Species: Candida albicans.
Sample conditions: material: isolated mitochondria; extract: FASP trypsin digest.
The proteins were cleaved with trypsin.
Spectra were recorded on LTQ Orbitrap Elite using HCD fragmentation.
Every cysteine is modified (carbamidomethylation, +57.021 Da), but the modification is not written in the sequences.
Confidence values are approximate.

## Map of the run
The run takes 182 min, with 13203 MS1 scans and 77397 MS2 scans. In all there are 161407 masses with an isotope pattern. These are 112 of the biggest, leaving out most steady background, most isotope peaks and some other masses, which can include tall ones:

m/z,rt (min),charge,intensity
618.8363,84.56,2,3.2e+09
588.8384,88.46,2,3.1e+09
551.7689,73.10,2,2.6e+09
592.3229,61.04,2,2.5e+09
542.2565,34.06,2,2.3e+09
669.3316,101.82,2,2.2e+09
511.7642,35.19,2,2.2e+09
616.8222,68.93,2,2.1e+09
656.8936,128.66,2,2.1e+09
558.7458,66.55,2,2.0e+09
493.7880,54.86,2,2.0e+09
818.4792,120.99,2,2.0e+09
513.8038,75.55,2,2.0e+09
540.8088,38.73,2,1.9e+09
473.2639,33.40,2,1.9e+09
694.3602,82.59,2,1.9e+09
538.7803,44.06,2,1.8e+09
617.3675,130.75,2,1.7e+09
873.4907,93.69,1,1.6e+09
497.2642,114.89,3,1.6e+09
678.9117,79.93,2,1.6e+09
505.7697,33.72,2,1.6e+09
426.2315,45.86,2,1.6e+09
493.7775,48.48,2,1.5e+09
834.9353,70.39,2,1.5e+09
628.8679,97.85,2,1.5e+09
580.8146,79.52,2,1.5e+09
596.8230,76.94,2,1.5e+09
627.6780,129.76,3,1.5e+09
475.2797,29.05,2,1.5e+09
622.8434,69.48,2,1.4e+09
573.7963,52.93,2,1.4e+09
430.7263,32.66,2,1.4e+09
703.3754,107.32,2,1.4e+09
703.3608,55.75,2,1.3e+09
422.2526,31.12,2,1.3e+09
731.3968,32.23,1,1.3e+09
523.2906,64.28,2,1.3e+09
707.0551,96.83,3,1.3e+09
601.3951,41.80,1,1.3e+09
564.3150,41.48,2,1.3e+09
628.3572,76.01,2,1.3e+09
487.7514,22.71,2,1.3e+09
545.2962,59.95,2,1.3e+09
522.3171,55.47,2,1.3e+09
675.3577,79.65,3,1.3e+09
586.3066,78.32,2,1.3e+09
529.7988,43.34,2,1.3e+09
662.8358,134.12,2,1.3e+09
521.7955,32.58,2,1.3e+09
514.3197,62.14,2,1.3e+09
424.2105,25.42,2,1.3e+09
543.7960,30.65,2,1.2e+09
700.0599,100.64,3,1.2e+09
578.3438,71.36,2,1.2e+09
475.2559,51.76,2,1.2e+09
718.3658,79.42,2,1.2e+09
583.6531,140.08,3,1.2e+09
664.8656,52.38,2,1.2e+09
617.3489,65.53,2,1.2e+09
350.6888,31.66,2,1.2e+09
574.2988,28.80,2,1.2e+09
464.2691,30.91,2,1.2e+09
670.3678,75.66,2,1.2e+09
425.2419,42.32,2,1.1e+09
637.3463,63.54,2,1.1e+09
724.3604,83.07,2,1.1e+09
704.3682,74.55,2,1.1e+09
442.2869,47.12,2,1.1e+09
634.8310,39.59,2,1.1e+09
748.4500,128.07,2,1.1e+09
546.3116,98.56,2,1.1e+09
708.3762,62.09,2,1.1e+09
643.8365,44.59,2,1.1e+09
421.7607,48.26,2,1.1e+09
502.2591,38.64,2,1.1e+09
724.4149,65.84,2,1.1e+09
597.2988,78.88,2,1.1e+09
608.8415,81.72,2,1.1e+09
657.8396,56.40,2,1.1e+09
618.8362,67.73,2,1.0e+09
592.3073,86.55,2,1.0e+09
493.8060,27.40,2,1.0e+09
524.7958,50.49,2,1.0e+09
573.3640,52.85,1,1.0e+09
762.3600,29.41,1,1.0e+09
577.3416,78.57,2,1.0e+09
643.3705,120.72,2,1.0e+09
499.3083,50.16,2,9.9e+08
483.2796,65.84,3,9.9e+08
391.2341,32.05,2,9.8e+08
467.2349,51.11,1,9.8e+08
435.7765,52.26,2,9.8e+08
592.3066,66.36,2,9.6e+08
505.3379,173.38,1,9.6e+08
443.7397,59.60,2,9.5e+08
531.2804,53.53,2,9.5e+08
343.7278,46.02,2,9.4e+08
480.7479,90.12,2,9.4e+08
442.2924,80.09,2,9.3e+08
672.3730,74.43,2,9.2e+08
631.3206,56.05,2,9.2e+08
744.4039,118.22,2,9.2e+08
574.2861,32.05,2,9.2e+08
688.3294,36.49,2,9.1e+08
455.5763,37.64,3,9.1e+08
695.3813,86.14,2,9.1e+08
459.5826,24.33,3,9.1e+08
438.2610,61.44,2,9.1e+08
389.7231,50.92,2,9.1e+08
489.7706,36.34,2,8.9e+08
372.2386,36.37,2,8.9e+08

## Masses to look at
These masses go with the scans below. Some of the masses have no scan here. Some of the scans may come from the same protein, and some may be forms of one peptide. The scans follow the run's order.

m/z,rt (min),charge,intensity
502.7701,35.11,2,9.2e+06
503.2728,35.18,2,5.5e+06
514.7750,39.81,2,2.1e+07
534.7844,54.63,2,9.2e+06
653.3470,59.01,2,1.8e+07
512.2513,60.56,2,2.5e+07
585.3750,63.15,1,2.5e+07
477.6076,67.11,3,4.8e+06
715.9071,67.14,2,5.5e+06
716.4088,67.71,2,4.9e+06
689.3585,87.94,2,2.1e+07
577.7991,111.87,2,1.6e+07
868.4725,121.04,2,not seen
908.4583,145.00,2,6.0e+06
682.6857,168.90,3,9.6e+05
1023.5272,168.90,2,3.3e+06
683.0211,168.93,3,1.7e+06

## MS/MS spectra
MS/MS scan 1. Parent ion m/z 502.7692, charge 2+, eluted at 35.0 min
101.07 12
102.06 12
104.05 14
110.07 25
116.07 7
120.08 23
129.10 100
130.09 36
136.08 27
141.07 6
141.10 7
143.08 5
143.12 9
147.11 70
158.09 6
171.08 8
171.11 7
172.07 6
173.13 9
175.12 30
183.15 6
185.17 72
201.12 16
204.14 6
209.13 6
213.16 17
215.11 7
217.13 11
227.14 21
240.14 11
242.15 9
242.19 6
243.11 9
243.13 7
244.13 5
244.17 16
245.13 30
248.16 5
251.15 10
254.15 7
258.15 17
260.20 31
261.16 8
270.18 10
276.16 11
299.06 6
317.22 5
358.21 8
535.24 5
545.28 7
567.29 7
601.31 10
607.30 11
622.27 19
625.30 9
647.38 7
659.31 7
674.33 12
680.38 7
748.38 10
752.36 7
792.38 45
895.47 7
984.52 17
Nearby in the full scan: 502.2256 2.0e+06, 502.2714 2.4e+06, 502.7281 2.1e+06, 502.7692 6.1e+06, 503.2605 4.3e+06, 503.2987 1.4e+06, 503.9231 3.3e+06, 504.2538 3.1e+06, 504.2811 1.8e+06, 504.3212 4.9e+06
Best match: VIGISGSDEK 99%
Ion assignments: 147.11 = y1+, 276.16 = y2+, 535.24 = y5+, 622.27 = y6+, 792.38 = y8+, 213.16 = b2+, 270.18 = b3+, 129.10 = y1-H2O+, 130.09 = y1-NH3+, 258.15 = y2-H2O+, 185.17 = a2+, 242.19 = a3+, 102.06 = immonium E

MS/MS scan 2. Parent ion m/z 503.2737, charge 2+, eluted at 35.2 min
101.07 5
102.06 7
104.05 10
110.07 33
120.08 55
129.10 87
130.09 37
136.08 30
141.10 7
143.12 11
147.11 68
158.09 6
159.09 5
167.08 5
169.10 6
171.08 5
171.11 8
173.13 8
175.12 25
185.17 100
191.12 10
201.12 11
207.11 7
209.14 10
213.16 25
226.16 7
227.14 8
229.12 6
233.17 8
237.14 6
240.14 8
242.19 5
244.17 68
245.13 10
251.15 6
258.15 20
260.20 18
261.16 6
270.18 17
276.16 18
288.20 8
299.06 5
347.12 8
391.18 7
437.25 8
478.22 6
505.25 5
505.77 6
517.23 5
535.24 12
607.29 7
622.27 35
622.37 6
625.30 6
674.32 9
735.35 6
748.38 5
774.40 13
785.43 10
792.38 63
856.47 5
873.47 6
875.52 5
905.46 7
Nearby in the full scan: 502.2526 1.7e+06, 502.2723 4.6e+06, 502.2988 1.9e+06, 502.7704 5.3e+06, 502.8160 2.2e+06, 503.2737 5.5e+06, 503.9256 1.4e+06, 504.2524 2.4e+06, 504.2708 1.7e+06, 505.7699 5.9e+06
Best match: VIGISGSDEK at M+1 99%
Ion assignments: 147.11 = y1+, 276.16 = y2+, 391.18 = y3+, 478.22 = y4+, 535.24 = y5+, 622.27 = y6+, 735.35 = y7+, 792.38 = y8+, 905.46 = y9+, 213.16 = b2+, 270.18 = b3+, 129.10 = y1-H2O+, 130.09 = y1-NH3+, 258.15 = y2-H2O+, 517.23 = y5-H2O+, 185.17 = a2+, 242.19 = a3+, 143.12 = int. IG-CO, 171.11 = int. IG, 173.13 = int. IS-CO, 201.12 = int. IS, 347.12 = int. SGSD, 102.06 = immonium E

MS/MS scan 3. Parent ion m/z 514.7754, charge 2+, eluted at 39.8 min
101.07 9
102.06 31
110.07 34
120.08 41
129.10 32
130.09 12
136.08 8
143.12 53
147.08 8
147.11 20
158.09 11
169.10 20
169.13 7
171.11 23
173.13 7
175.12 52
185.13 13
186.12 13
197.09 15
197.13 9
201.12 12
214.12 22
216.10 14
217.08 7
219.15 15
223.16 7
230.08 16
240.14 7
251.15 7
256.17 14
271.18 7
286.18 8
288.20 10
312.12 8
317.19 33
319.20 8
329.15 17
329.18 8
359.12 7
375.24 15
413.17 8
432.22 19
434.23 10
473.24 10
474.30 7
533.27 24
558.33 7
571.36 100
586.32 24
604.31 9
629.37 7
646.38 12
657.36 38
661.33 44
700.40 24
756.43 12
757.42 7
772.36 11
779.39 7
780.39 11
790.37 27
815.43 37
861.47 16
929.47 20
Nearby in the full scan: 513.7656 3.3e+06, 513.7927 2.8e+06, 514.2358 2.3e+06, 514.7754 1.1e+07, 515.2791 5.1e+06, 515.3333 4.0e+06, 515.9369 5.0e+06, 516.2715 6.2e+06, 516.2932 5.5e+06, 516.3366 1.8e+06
Best match: VNDEPVSIR 99%
Ion assignments: 175.12 = y1+, 288.20 = y2+, 375.24 = y3+, 474.30 = y4+, 571.36 = y5+, 286.18 = y5++, 700.40 = y6+, 815.43 = y7+, 929.47 = y8+, 214.12 = b2+, 329.15 = b3+, 158.09 = y1-NH3+, 271.18 = y2-NH3+, 197.09 = b2-NH3+, 312.12 = b3-NH3+, 186.12 = a2+, 359.12 = int. NDE, 102.06 = immonium E

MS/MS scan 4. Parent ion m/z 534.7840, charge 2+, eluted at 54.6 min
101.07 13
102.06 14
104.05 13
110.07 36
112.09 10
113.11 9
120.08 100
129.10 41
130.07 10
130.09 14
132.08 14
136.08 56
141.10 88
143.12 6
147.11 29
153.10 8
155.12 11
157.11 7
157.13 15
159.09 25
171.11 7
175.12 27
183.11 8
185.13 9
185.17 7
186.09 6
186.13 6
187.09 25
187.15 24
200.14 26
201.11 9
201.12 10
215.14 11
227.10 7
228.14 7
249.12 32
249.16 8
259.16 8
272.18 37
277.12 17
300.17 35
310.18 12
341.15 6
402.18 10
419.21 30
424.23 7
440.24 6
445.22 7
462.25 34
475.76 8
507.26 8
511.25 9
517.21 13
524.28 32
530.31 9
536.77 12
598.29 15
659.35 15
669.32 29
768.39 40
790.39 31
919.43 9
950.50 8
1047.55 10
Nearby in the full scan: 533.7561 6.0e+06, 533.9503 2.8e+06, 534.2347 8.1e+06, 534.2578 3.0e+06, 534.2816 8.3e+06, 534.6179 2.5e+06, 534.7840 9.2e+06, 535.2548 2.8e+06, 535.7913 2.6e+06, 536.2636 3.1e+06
Best match: LWVASSNYK at M+1 99%
Ion assignments: 147.11 = y1+, 310.18 = y2+, 511.25 = y4+, 598.29 = y5+, 669.32 = y6+, 768.39 = y7+, 300.17 = b2+, 129.10 = y1-H2O+, 130.09 = y1-NH3+, 272.18 = a2+, 136.08 = immonium Y, 159.09 = immonium W

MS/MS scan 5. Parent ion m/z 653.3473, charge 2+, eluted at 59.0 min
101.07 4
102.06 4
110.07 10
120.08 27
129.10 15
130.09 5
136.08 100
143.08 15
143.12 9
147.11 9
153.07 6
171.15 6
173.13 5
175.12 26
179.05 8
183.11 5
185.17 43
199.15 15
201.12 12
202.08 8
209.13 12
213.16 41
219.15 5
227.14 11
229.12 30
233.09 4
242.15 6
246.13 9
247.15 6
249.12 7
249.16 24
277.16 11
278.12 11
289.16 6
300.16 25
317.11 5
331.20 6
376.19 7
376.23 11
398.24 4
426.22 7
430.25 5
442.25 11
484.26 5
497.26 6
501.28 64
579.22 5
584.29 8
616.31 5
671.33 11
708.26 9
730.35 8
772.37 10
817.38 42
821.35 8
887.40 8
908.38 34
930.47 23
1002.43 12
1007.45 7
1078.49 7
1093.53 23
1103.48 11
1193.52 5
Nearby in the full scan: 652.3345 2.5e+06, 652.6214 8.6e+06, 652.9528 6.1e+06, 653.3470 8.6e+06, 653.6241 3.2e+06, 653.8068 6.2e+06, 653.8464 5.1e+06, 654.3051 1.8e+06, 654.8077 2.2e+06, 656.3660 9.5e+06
Best match: VLYLSNDPTQR 99%
Ion assignments: 175.12 = y1+, 501.28 = y4+, 616.31 = y5+, 730.35 = y6+, 817.38 = y7+, 930.47 = y8+, 1093.53 = y9+, 213.16 = b2+, 376.23 = b3+, 484.26 = y4-NH3+, 185.17 = a2+, 173.13 = int. LS-CO, 183.11 = int. LS-H2O, 201.12 = int. LS, 202.08 = int. SN, 249.16 = int. LY-CO, 277.16 = int. LY, 317.11 = int. SND, 101.07 = immonium Q, 136.08 = immonium Y
Likely interfering peptide: IDAVSLEECDR, 2+, precursor 653.80. Ions: 229.12 = b2+, 300.16 = b3+, 579.22 = y4+, 708.26 = y5+, 821.35 = y6+, 908.38 = y7+, 1007.45 = y8+, 1078.49 = y9+, 1193.52 = y10+

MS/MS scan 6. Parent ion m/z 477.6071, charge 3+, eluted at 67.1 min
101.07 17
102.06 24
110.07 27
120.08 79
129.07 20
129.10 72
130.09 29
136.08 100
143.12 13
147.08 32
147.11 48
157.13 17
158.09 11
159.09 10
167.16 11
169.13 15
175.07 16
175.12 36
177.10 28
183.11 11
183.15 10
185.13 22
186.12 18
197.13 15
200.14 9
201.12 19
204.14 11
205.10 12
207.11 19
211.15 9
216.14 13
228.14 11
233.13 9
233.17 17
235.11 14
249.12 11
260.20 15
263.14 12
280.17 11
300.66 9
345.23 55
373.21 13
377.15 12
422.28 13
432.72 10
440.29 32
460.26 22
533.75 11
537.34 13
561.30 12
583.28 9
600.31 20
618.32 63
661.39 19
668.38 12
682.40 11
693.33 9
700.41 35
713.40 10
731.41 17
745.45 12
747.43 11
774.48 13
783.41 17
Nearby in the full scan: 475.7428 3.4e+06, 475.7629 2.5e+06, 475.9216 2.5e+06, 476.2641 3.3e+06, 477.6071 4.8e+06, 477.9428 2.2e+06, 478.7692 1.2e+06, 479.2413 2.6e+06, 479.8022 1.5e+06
Best match: KPLTPYLGTDGLR 99%
Ion assignments: 175.12 = y1+, 345.23 = y3+, 460.26 = y4+, 561.30 = y5+, 618.32 = y6+, 731.41 = y7+, 440.29 = b4+, 537.34 = b5+, 700.41 = b6+, 158.09 = y1-NH3+, 600.31 = y6-H2O+, 300.66 = y6-H2O++, 713.40 = y7-H2O+, 422.28 = b4-H2O+, 682.40 = b6-H2O+, 136.08 = immonium Y

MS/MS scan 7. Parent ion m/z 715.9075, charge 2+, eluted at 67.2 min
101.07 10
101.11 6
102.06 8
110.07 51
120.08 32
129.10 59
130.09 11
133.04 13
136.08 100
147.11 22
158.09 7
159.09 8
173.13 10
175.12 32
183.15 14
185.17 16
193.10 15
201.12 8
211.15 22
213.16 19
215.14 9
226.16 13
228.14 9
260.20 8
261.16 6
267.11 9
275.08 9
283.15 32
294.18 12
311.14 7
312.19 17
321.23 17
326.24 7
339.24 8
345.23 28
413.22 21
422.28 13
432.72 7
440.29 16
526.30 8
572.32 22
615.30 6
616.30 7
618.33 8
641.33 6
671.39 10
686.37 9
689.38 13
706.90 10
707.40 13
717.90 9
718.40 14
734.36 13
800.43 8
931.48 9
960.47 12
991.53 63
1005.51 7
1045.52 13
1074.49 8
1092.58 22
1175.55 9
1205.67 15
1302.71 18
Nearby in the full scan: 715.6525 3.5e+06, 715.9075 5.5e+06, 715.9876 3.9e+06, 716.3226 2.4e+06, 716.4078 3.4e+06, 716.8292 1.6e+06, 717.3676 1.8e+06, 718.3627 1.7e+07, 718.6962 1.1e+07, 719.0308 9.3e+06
The same neutral mass as scan 6, at another charge and at about the same time. The peaks in common include scan 6's b4+, y1+, y3+ and y6+.
Best match: KPLTPYLGTDGLR 99%
Ion assignments: 175.12 = y1+, 345.23 = y3+, 618.33 = y6+, 991.53 = y9+, 1092.58 = y10+, 1205.67 = y11+, 1302.71 = y12+, 226.16 = b2+, 339.24 = b3+, 440.29 = b4+, 158.09 = y1-NH3+, 321.23 = b3-H2O+, 422.28 = b4-H2O+, 101.11 = a1+, 706.90 = prec-H2O++, 294.18 = int. PLT-H2O, 312.19 = int. PLT, 136.08 = immonium Y, 707.40 = prec-H2O++ isotope
Likely interfering peptide: YFCNSANITNSTMDIHEK, 3+, precursor 715.66. Ions: 147.11 = y1+, 311.14 = b2+, 413.22 = y3+, 526.30 = y4+, 641.33 = y5+, 1175.55 = y10+

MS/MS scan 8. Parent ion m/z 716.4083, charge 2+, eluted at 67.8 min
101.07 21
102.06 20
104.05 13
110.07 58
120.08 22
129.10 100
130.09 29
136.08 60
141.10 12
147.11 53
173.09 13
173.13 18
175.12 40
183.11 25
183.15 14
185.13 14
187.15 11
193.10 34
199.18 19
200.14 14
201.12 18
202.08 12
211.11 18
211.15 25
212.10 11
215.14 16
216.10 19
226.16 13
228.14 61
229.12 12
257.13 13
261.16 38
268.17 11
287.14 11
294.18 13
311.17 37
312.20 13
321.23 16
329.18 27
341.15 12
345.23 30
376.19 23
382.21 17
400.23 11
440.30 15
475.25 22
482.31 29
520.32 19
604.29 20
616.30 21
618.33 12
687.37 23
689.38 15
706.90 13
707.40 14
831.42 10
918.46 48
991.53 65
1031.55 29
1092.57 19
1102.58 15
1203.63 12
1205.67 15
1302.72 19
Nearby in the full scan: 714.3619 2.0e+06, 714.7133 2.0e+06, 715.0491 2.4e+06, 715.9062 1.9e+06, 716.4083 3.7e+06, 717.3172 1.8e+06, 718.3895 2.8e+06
Best match: KPLTPYLGTDGLR at M+1 99%
Ion assignments: 175.12 = y1+, 345.23 = y3+, 618.33 = y6+, 991.53 = y9+, 1092.57 = y10+, 1205.67 = y11+, 1302.72 = y12+, 226.16 = b2+, 440.30 = b4+, 321.23 = b3-H2O+, 520.32 = b5-NH3+, 706.90 = prec-H2O++, 707.40 = prec-NH3++, 136.08 = immonium Y

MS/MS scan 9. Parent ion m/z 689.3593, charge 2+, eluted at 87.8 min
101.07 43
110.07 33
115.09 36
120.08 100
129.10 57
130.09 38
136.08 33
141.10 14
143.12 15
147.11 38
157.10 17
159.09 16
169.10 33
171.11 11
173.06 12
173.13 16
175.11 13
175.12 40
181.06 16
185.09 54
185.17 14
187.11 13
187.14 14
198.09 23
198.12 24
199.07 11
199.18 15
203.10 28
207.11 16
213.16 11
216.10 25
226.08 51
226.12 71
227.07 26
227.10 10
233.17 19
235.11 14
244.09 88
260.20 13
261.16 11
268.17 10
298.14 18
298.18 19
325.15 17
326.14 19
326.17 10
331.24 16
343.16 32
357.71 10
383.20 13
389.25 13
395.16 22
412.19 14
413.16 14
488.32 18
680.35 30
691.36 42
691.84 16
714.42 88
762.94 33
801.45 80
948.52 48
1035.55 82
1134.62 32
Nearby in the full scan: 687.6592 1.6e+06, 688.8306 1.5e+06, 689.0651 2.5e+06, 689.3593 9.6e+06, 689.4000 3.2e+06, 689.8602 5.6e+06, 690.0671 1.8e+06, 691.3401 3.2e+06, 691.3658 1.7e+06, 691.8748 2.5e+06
Best match: QDVSFSPEVLTR 99%
Ion assignments: 175.12 = y1+, 389.25 = y3+, 488.32 = y4+, 714.42 = y6+, 357.71 = y6++, 801.45 = y7+, 948.52 = y8+, 1035.55 = y9+, 1134.62 = y10+, 244.09 = b2+, 343.16 = b3+, 226.08 = b2-H2O+, 227.07 = b2-NH3+, 325.15 = b3-H2O+, 326.14 = b3-NH3+, 412.19 = b4-H2O+, 101.07 = a1+, 216.10 = a2+, 680.35 = prec-H2O++, 157.10 = int. SP-CO, 169.10 = int. VS-H2O, 185.09 = int. SP, 185.17 = int. VL-CO, 187.11 = int. VS, 207.11 = int. SF-CO, 213.16 = int. VL, 227.10 = int. PE, 235.11 = int. SF, 326.17 = int. PEV, 120.08 = immonium F

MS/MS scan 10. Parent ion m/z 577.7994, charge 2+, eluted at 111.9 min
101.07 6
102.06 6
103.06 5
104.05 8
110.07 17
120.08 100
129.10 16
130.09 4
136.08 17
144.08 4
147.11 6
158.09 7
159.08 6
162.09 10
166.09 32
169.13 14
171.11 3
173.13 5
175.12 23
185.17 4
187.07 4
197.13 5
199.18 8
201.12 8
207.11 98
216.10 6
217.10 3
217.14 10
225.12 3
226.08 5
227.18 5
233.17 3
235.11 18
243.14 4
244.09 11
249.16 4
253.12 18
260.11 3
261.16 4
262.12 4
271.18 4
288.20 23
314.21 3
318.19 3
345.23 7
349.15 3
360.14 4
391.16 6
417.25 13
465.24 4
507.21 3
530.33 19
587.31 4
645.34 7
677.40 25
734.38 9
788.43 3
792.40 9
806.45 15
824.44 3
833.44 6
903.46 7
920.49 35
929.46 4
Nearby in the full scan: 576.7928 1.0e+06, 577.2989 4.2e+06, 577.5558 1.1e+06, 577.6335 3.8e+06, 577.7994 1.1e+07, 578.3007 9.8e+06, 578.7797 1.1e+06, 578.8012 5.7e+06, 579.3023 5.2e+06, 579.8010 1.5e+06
Best match: SFNEFLELR 99%
Ion assignments: 175.12 = y1+, 288.20 = y2+, 417.25 = y3+, 530.33 = y4+, 677.40 = y5+, 806.45 = y6+, 920.49 = y7+, 235.11 = b2+, 349.15 = b3+, 158.09 = y1-NH3+, 271.18 = y2-NH3+, 788.43 = y6-H2O+, 903.46 = y7-NH3+, 217.10 = b2-H2O+, 207.11 = a2+, 216.10 = int. NE-CO, 225.12 = int. LE-H2O, 226.08 = int. NE-H2O, 233.17 = int. FL-CO, 243.14 = int. LE, 244.09 = int. NE, 261.16 = int. FL, 262.12 = int. FN, 391.16 = int. FNE, 102.06 = immonium E, 120.08 = immonium F

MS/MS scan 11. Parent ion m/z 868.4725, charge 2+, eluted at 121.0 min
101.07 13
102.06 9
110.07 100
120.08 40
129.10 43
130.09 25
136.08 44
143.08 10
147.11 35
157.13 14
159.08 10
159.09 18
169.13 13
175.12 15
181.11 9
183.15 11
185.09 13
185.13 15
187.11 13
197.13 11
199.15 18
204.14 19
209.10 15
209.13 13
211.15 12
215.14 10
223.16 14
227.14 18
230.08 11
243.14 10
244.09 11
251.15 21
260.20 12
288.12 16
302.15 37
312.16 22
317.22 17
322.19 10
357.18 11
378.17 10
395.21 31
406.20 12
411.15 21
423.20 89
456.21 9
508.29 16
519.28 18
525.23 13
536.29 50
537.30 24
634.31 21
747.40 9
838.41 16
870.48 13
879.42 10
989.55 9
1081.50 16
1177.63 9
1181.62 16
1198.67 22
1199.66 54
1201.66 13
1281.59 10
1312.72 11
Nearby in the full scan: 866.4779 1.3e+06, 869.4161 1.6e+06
Best match: none found

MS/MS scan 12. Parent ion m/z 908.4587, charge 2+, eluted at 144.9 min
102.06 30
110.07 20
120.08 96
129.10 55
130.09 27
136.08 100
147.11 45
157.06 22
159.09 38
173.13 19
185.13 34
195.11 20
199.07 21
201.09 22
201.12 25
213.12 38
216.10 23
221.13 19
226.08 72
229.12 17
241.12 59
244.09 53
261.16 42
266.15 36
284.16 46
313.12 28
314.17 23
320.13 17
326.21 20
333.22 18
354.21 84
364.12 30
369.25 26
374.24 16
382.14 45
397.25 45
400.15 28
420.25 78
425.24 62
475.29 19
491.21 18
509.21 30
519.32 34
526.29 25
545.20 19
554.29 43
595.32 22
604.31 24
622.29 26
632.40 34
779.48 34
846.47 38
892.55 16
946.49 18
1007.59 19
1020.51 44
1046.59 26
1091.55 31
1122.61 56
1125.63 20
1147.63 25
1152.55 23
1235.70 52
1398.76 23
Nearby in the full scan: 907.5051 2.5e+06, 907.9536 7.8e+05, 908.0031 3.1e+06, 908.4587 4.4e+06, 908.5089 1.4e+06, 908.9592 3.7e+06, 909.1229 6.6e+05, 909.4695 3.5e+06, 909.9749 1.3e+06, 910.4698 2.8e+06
Best match: ENSSYLDDLFLVSSVK 99%
Ion assignments: 147.11 = y1+, 333.22 = y3+, 420.25 = y4+, 519.32 = y5+, 632.40 = y6+, 779.48 = y7+, 892.55 = y8+, 1007.59 = y9+, 1122.61 = y10+, 1235.70 = y11+, 1398.76 = y12+, 244.09 = b2+, 129.10 = y1-H2O+, 130.09 = y1-NH3+, 226.08 = b2-H2O+, 313.12 = b3-H2O+, 400.15 = b4-H2O+, 102.06 = a1+, 216.10 = a2+, 374.24 = int. LFL, 491.21 = int. DDLF, 120.08 = immonium F, 136.08 = immonium Y

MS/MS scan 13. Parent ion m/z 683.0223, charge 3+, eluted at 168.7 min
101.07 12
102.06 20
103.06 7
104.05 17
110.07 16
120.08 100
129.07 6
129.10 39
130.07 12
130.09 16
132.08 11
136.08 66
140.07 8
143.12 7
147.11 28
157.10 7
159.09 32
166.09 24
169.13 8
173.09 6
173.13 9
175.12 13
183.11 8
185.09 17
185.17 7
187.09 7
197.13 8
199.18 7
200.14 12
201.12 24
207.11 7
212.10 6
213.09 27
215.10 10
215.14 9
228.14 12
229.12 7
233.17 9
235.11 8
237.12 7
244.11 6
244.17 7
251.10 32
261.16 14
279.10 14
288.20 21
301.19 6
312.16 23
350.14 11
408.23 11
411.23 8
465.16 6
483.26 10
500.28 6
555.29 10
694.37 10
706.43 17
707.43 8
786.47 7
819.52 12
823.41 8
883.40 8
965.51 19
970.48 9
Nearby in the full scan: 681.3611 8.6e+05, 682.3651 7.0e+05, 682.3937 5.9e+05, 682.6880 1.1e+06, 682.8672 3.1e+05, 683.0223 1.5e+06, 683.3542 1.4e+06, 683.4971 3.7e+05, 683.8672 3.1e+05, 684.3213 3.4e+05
Best match: IYWADYAVVPDVVFFNK at M+1 90%
Ion assignments: 147.11 = y1+, 261.16 = y2+, 408.23 = y3+, 555.29 = y4+, 965.51 = y8+, 483.26 = y8++, 883.40 = b7+, 129.10 = y1-H2O+, 130.09 = y1-NH3+, 312.16 = int. VPD, 411.23 = int. VVPD, 120.08 = immonium F, 136.08 = immonium Y, 159.09 = immonium W

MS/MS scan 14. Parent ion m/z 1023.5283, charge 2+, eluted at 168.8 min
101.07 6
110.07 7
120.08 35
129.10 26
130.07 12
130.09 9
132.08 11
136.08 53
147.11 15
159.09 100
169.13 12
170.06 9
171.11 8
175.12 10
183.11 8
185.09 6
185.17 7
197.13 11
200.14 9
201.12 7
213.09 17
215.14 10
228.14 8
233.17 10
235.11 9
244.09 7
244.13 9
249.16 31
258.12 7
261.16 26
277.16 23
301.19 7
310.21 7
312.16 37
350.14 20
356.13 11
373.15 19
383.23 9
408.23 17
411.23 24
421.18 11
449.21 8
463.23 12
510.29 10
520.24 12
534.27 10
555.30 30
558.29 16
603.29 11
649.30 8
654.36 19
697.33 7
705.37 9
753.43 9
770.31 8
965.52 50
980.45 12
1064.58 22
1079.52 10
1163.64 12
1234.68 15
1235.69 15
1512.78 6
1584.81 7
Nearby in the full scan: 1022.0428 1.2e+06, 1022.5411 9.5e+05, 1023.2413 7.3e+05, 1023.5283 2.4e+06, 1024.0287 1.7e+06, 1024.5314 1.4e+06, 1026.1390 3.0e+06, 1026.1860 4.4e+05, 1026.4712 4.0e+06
Best match: IYWADYAVVPDVVFFNK 99%
Ion assignments: 147.11 = y1+, 261.16 = y2+, 408.23 = y3+, 555.30 = y4+, 654.36 = y5+, 753.43 = y6+, 965.52 = y8+, 1064.58 = y9+, 1163.64 = y10+, 1234.68 = y11+, 1512.78 = y13+, 277.16 = b2+, 463.23 = b3+, 534.27 = b4+, 649.30 = b5+, 129.10 = y1-H2O+, 130.09 = y1-NH3+, 244.13 = y2-NH3+, 249.16 = a2+, 169.13 = int. VP-CO, 171.11 = int. AV, 185.09 = int. PD-CO, 197.13 = int. VP, 213.09 = int. PD, 235.11 = int. YA, 258.12 = int. WA, 312.16 = int. VPD, 373.15 = int. WAD, 449.21 = int. DYAV, 558.29 = int. PDVVF, 705.37 = int. PDVVFF, 120.08 = immonium F, 136.08 = immonium Y, 159.09 = immonium W, 1235.69 = y11+ isotope

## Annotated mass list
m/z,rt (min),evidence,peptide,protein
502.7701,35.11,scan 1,VIGISGSDEK,Enoyl reductase (ER) domain-containing protein (A0A1D8PMM8)
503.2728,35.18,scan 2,VIGISGSDEK at M+1,Enoyl reductase (ER) domain-containing protein (A0A1D8PMM8)
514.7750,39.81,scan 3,VNDEPVSIR,isoleucine--tRNA ligase (A0A1D8PSG5)
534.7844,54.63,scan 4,LWVASSNYK at M+1,isoleucine--tRNA ligase (A0A1D8PSG5)
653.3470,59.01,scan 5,VLYLSNDPTQR,Enoyl reductase (ER) domain-containing protein (A0A1D8PMM8)
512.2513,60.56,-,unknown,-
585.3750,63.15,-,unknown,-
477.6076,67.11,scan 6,KPLTPYLGTDGLR,isoleucine--tRNA ligase (A0A1D8PSG5)
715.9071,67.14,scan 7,KPLTPYLGTDGLR,isoleucine--tRNA ligase (A0A1D8PSG5)
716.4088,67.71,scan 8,KPLTPYLGTDGLR at M+1,isoleucine--tRNA ligase (A0A1D8PSG5)
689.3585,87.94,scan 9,QDVSFSPEVLTR,isoleucine--tRNA ligase (A0A1D8PSG5)
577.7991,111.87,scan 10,SFNEFLELR,isoleucine--tRNA ligase (A0A1D8PSG5)
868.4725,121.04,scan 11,unknown,-
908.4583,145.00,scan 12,ENSSYLDDLFLVSSVK,isoleucine--tRNA ligase (A0A1D8PSG5)
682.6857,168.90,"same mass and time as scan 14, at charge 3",IYWADYAVVPDVVFFNK,Enoyl reductase (ER) domain-containing protein (A0A1D8PMM8)
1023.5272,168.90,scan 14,IYWADYAVVPDVVFFNK,Enoyl reductase (ER) domain-containing protein (A0A1D8PMM8)
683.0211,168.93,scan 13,IYWADYAVVPDVVFFNK at M+1,Enoyl reductase (ER) domain-containing protein (A0A1D8PMM8)

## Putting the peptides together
- Scans 1, 2, 5, 13 and 14: 3 peptides of Enoyl reductase (ER) domain-containing protein (CAALFM_C406710WA, A0A1D8PMM8). These scans cover residues 50-60, 109-125 and 200-209 of its 372 residues.
- Scans 3, 4, 6, 7, 8, 9, 10 and 12: 6 peptides of isoleucine--tRNA ligase (CAALFM_CR03400WA, A0A1D8PSG5). These scans cover residues 661-694, 855-863, 903-918 and 930-938 of its 973 residues.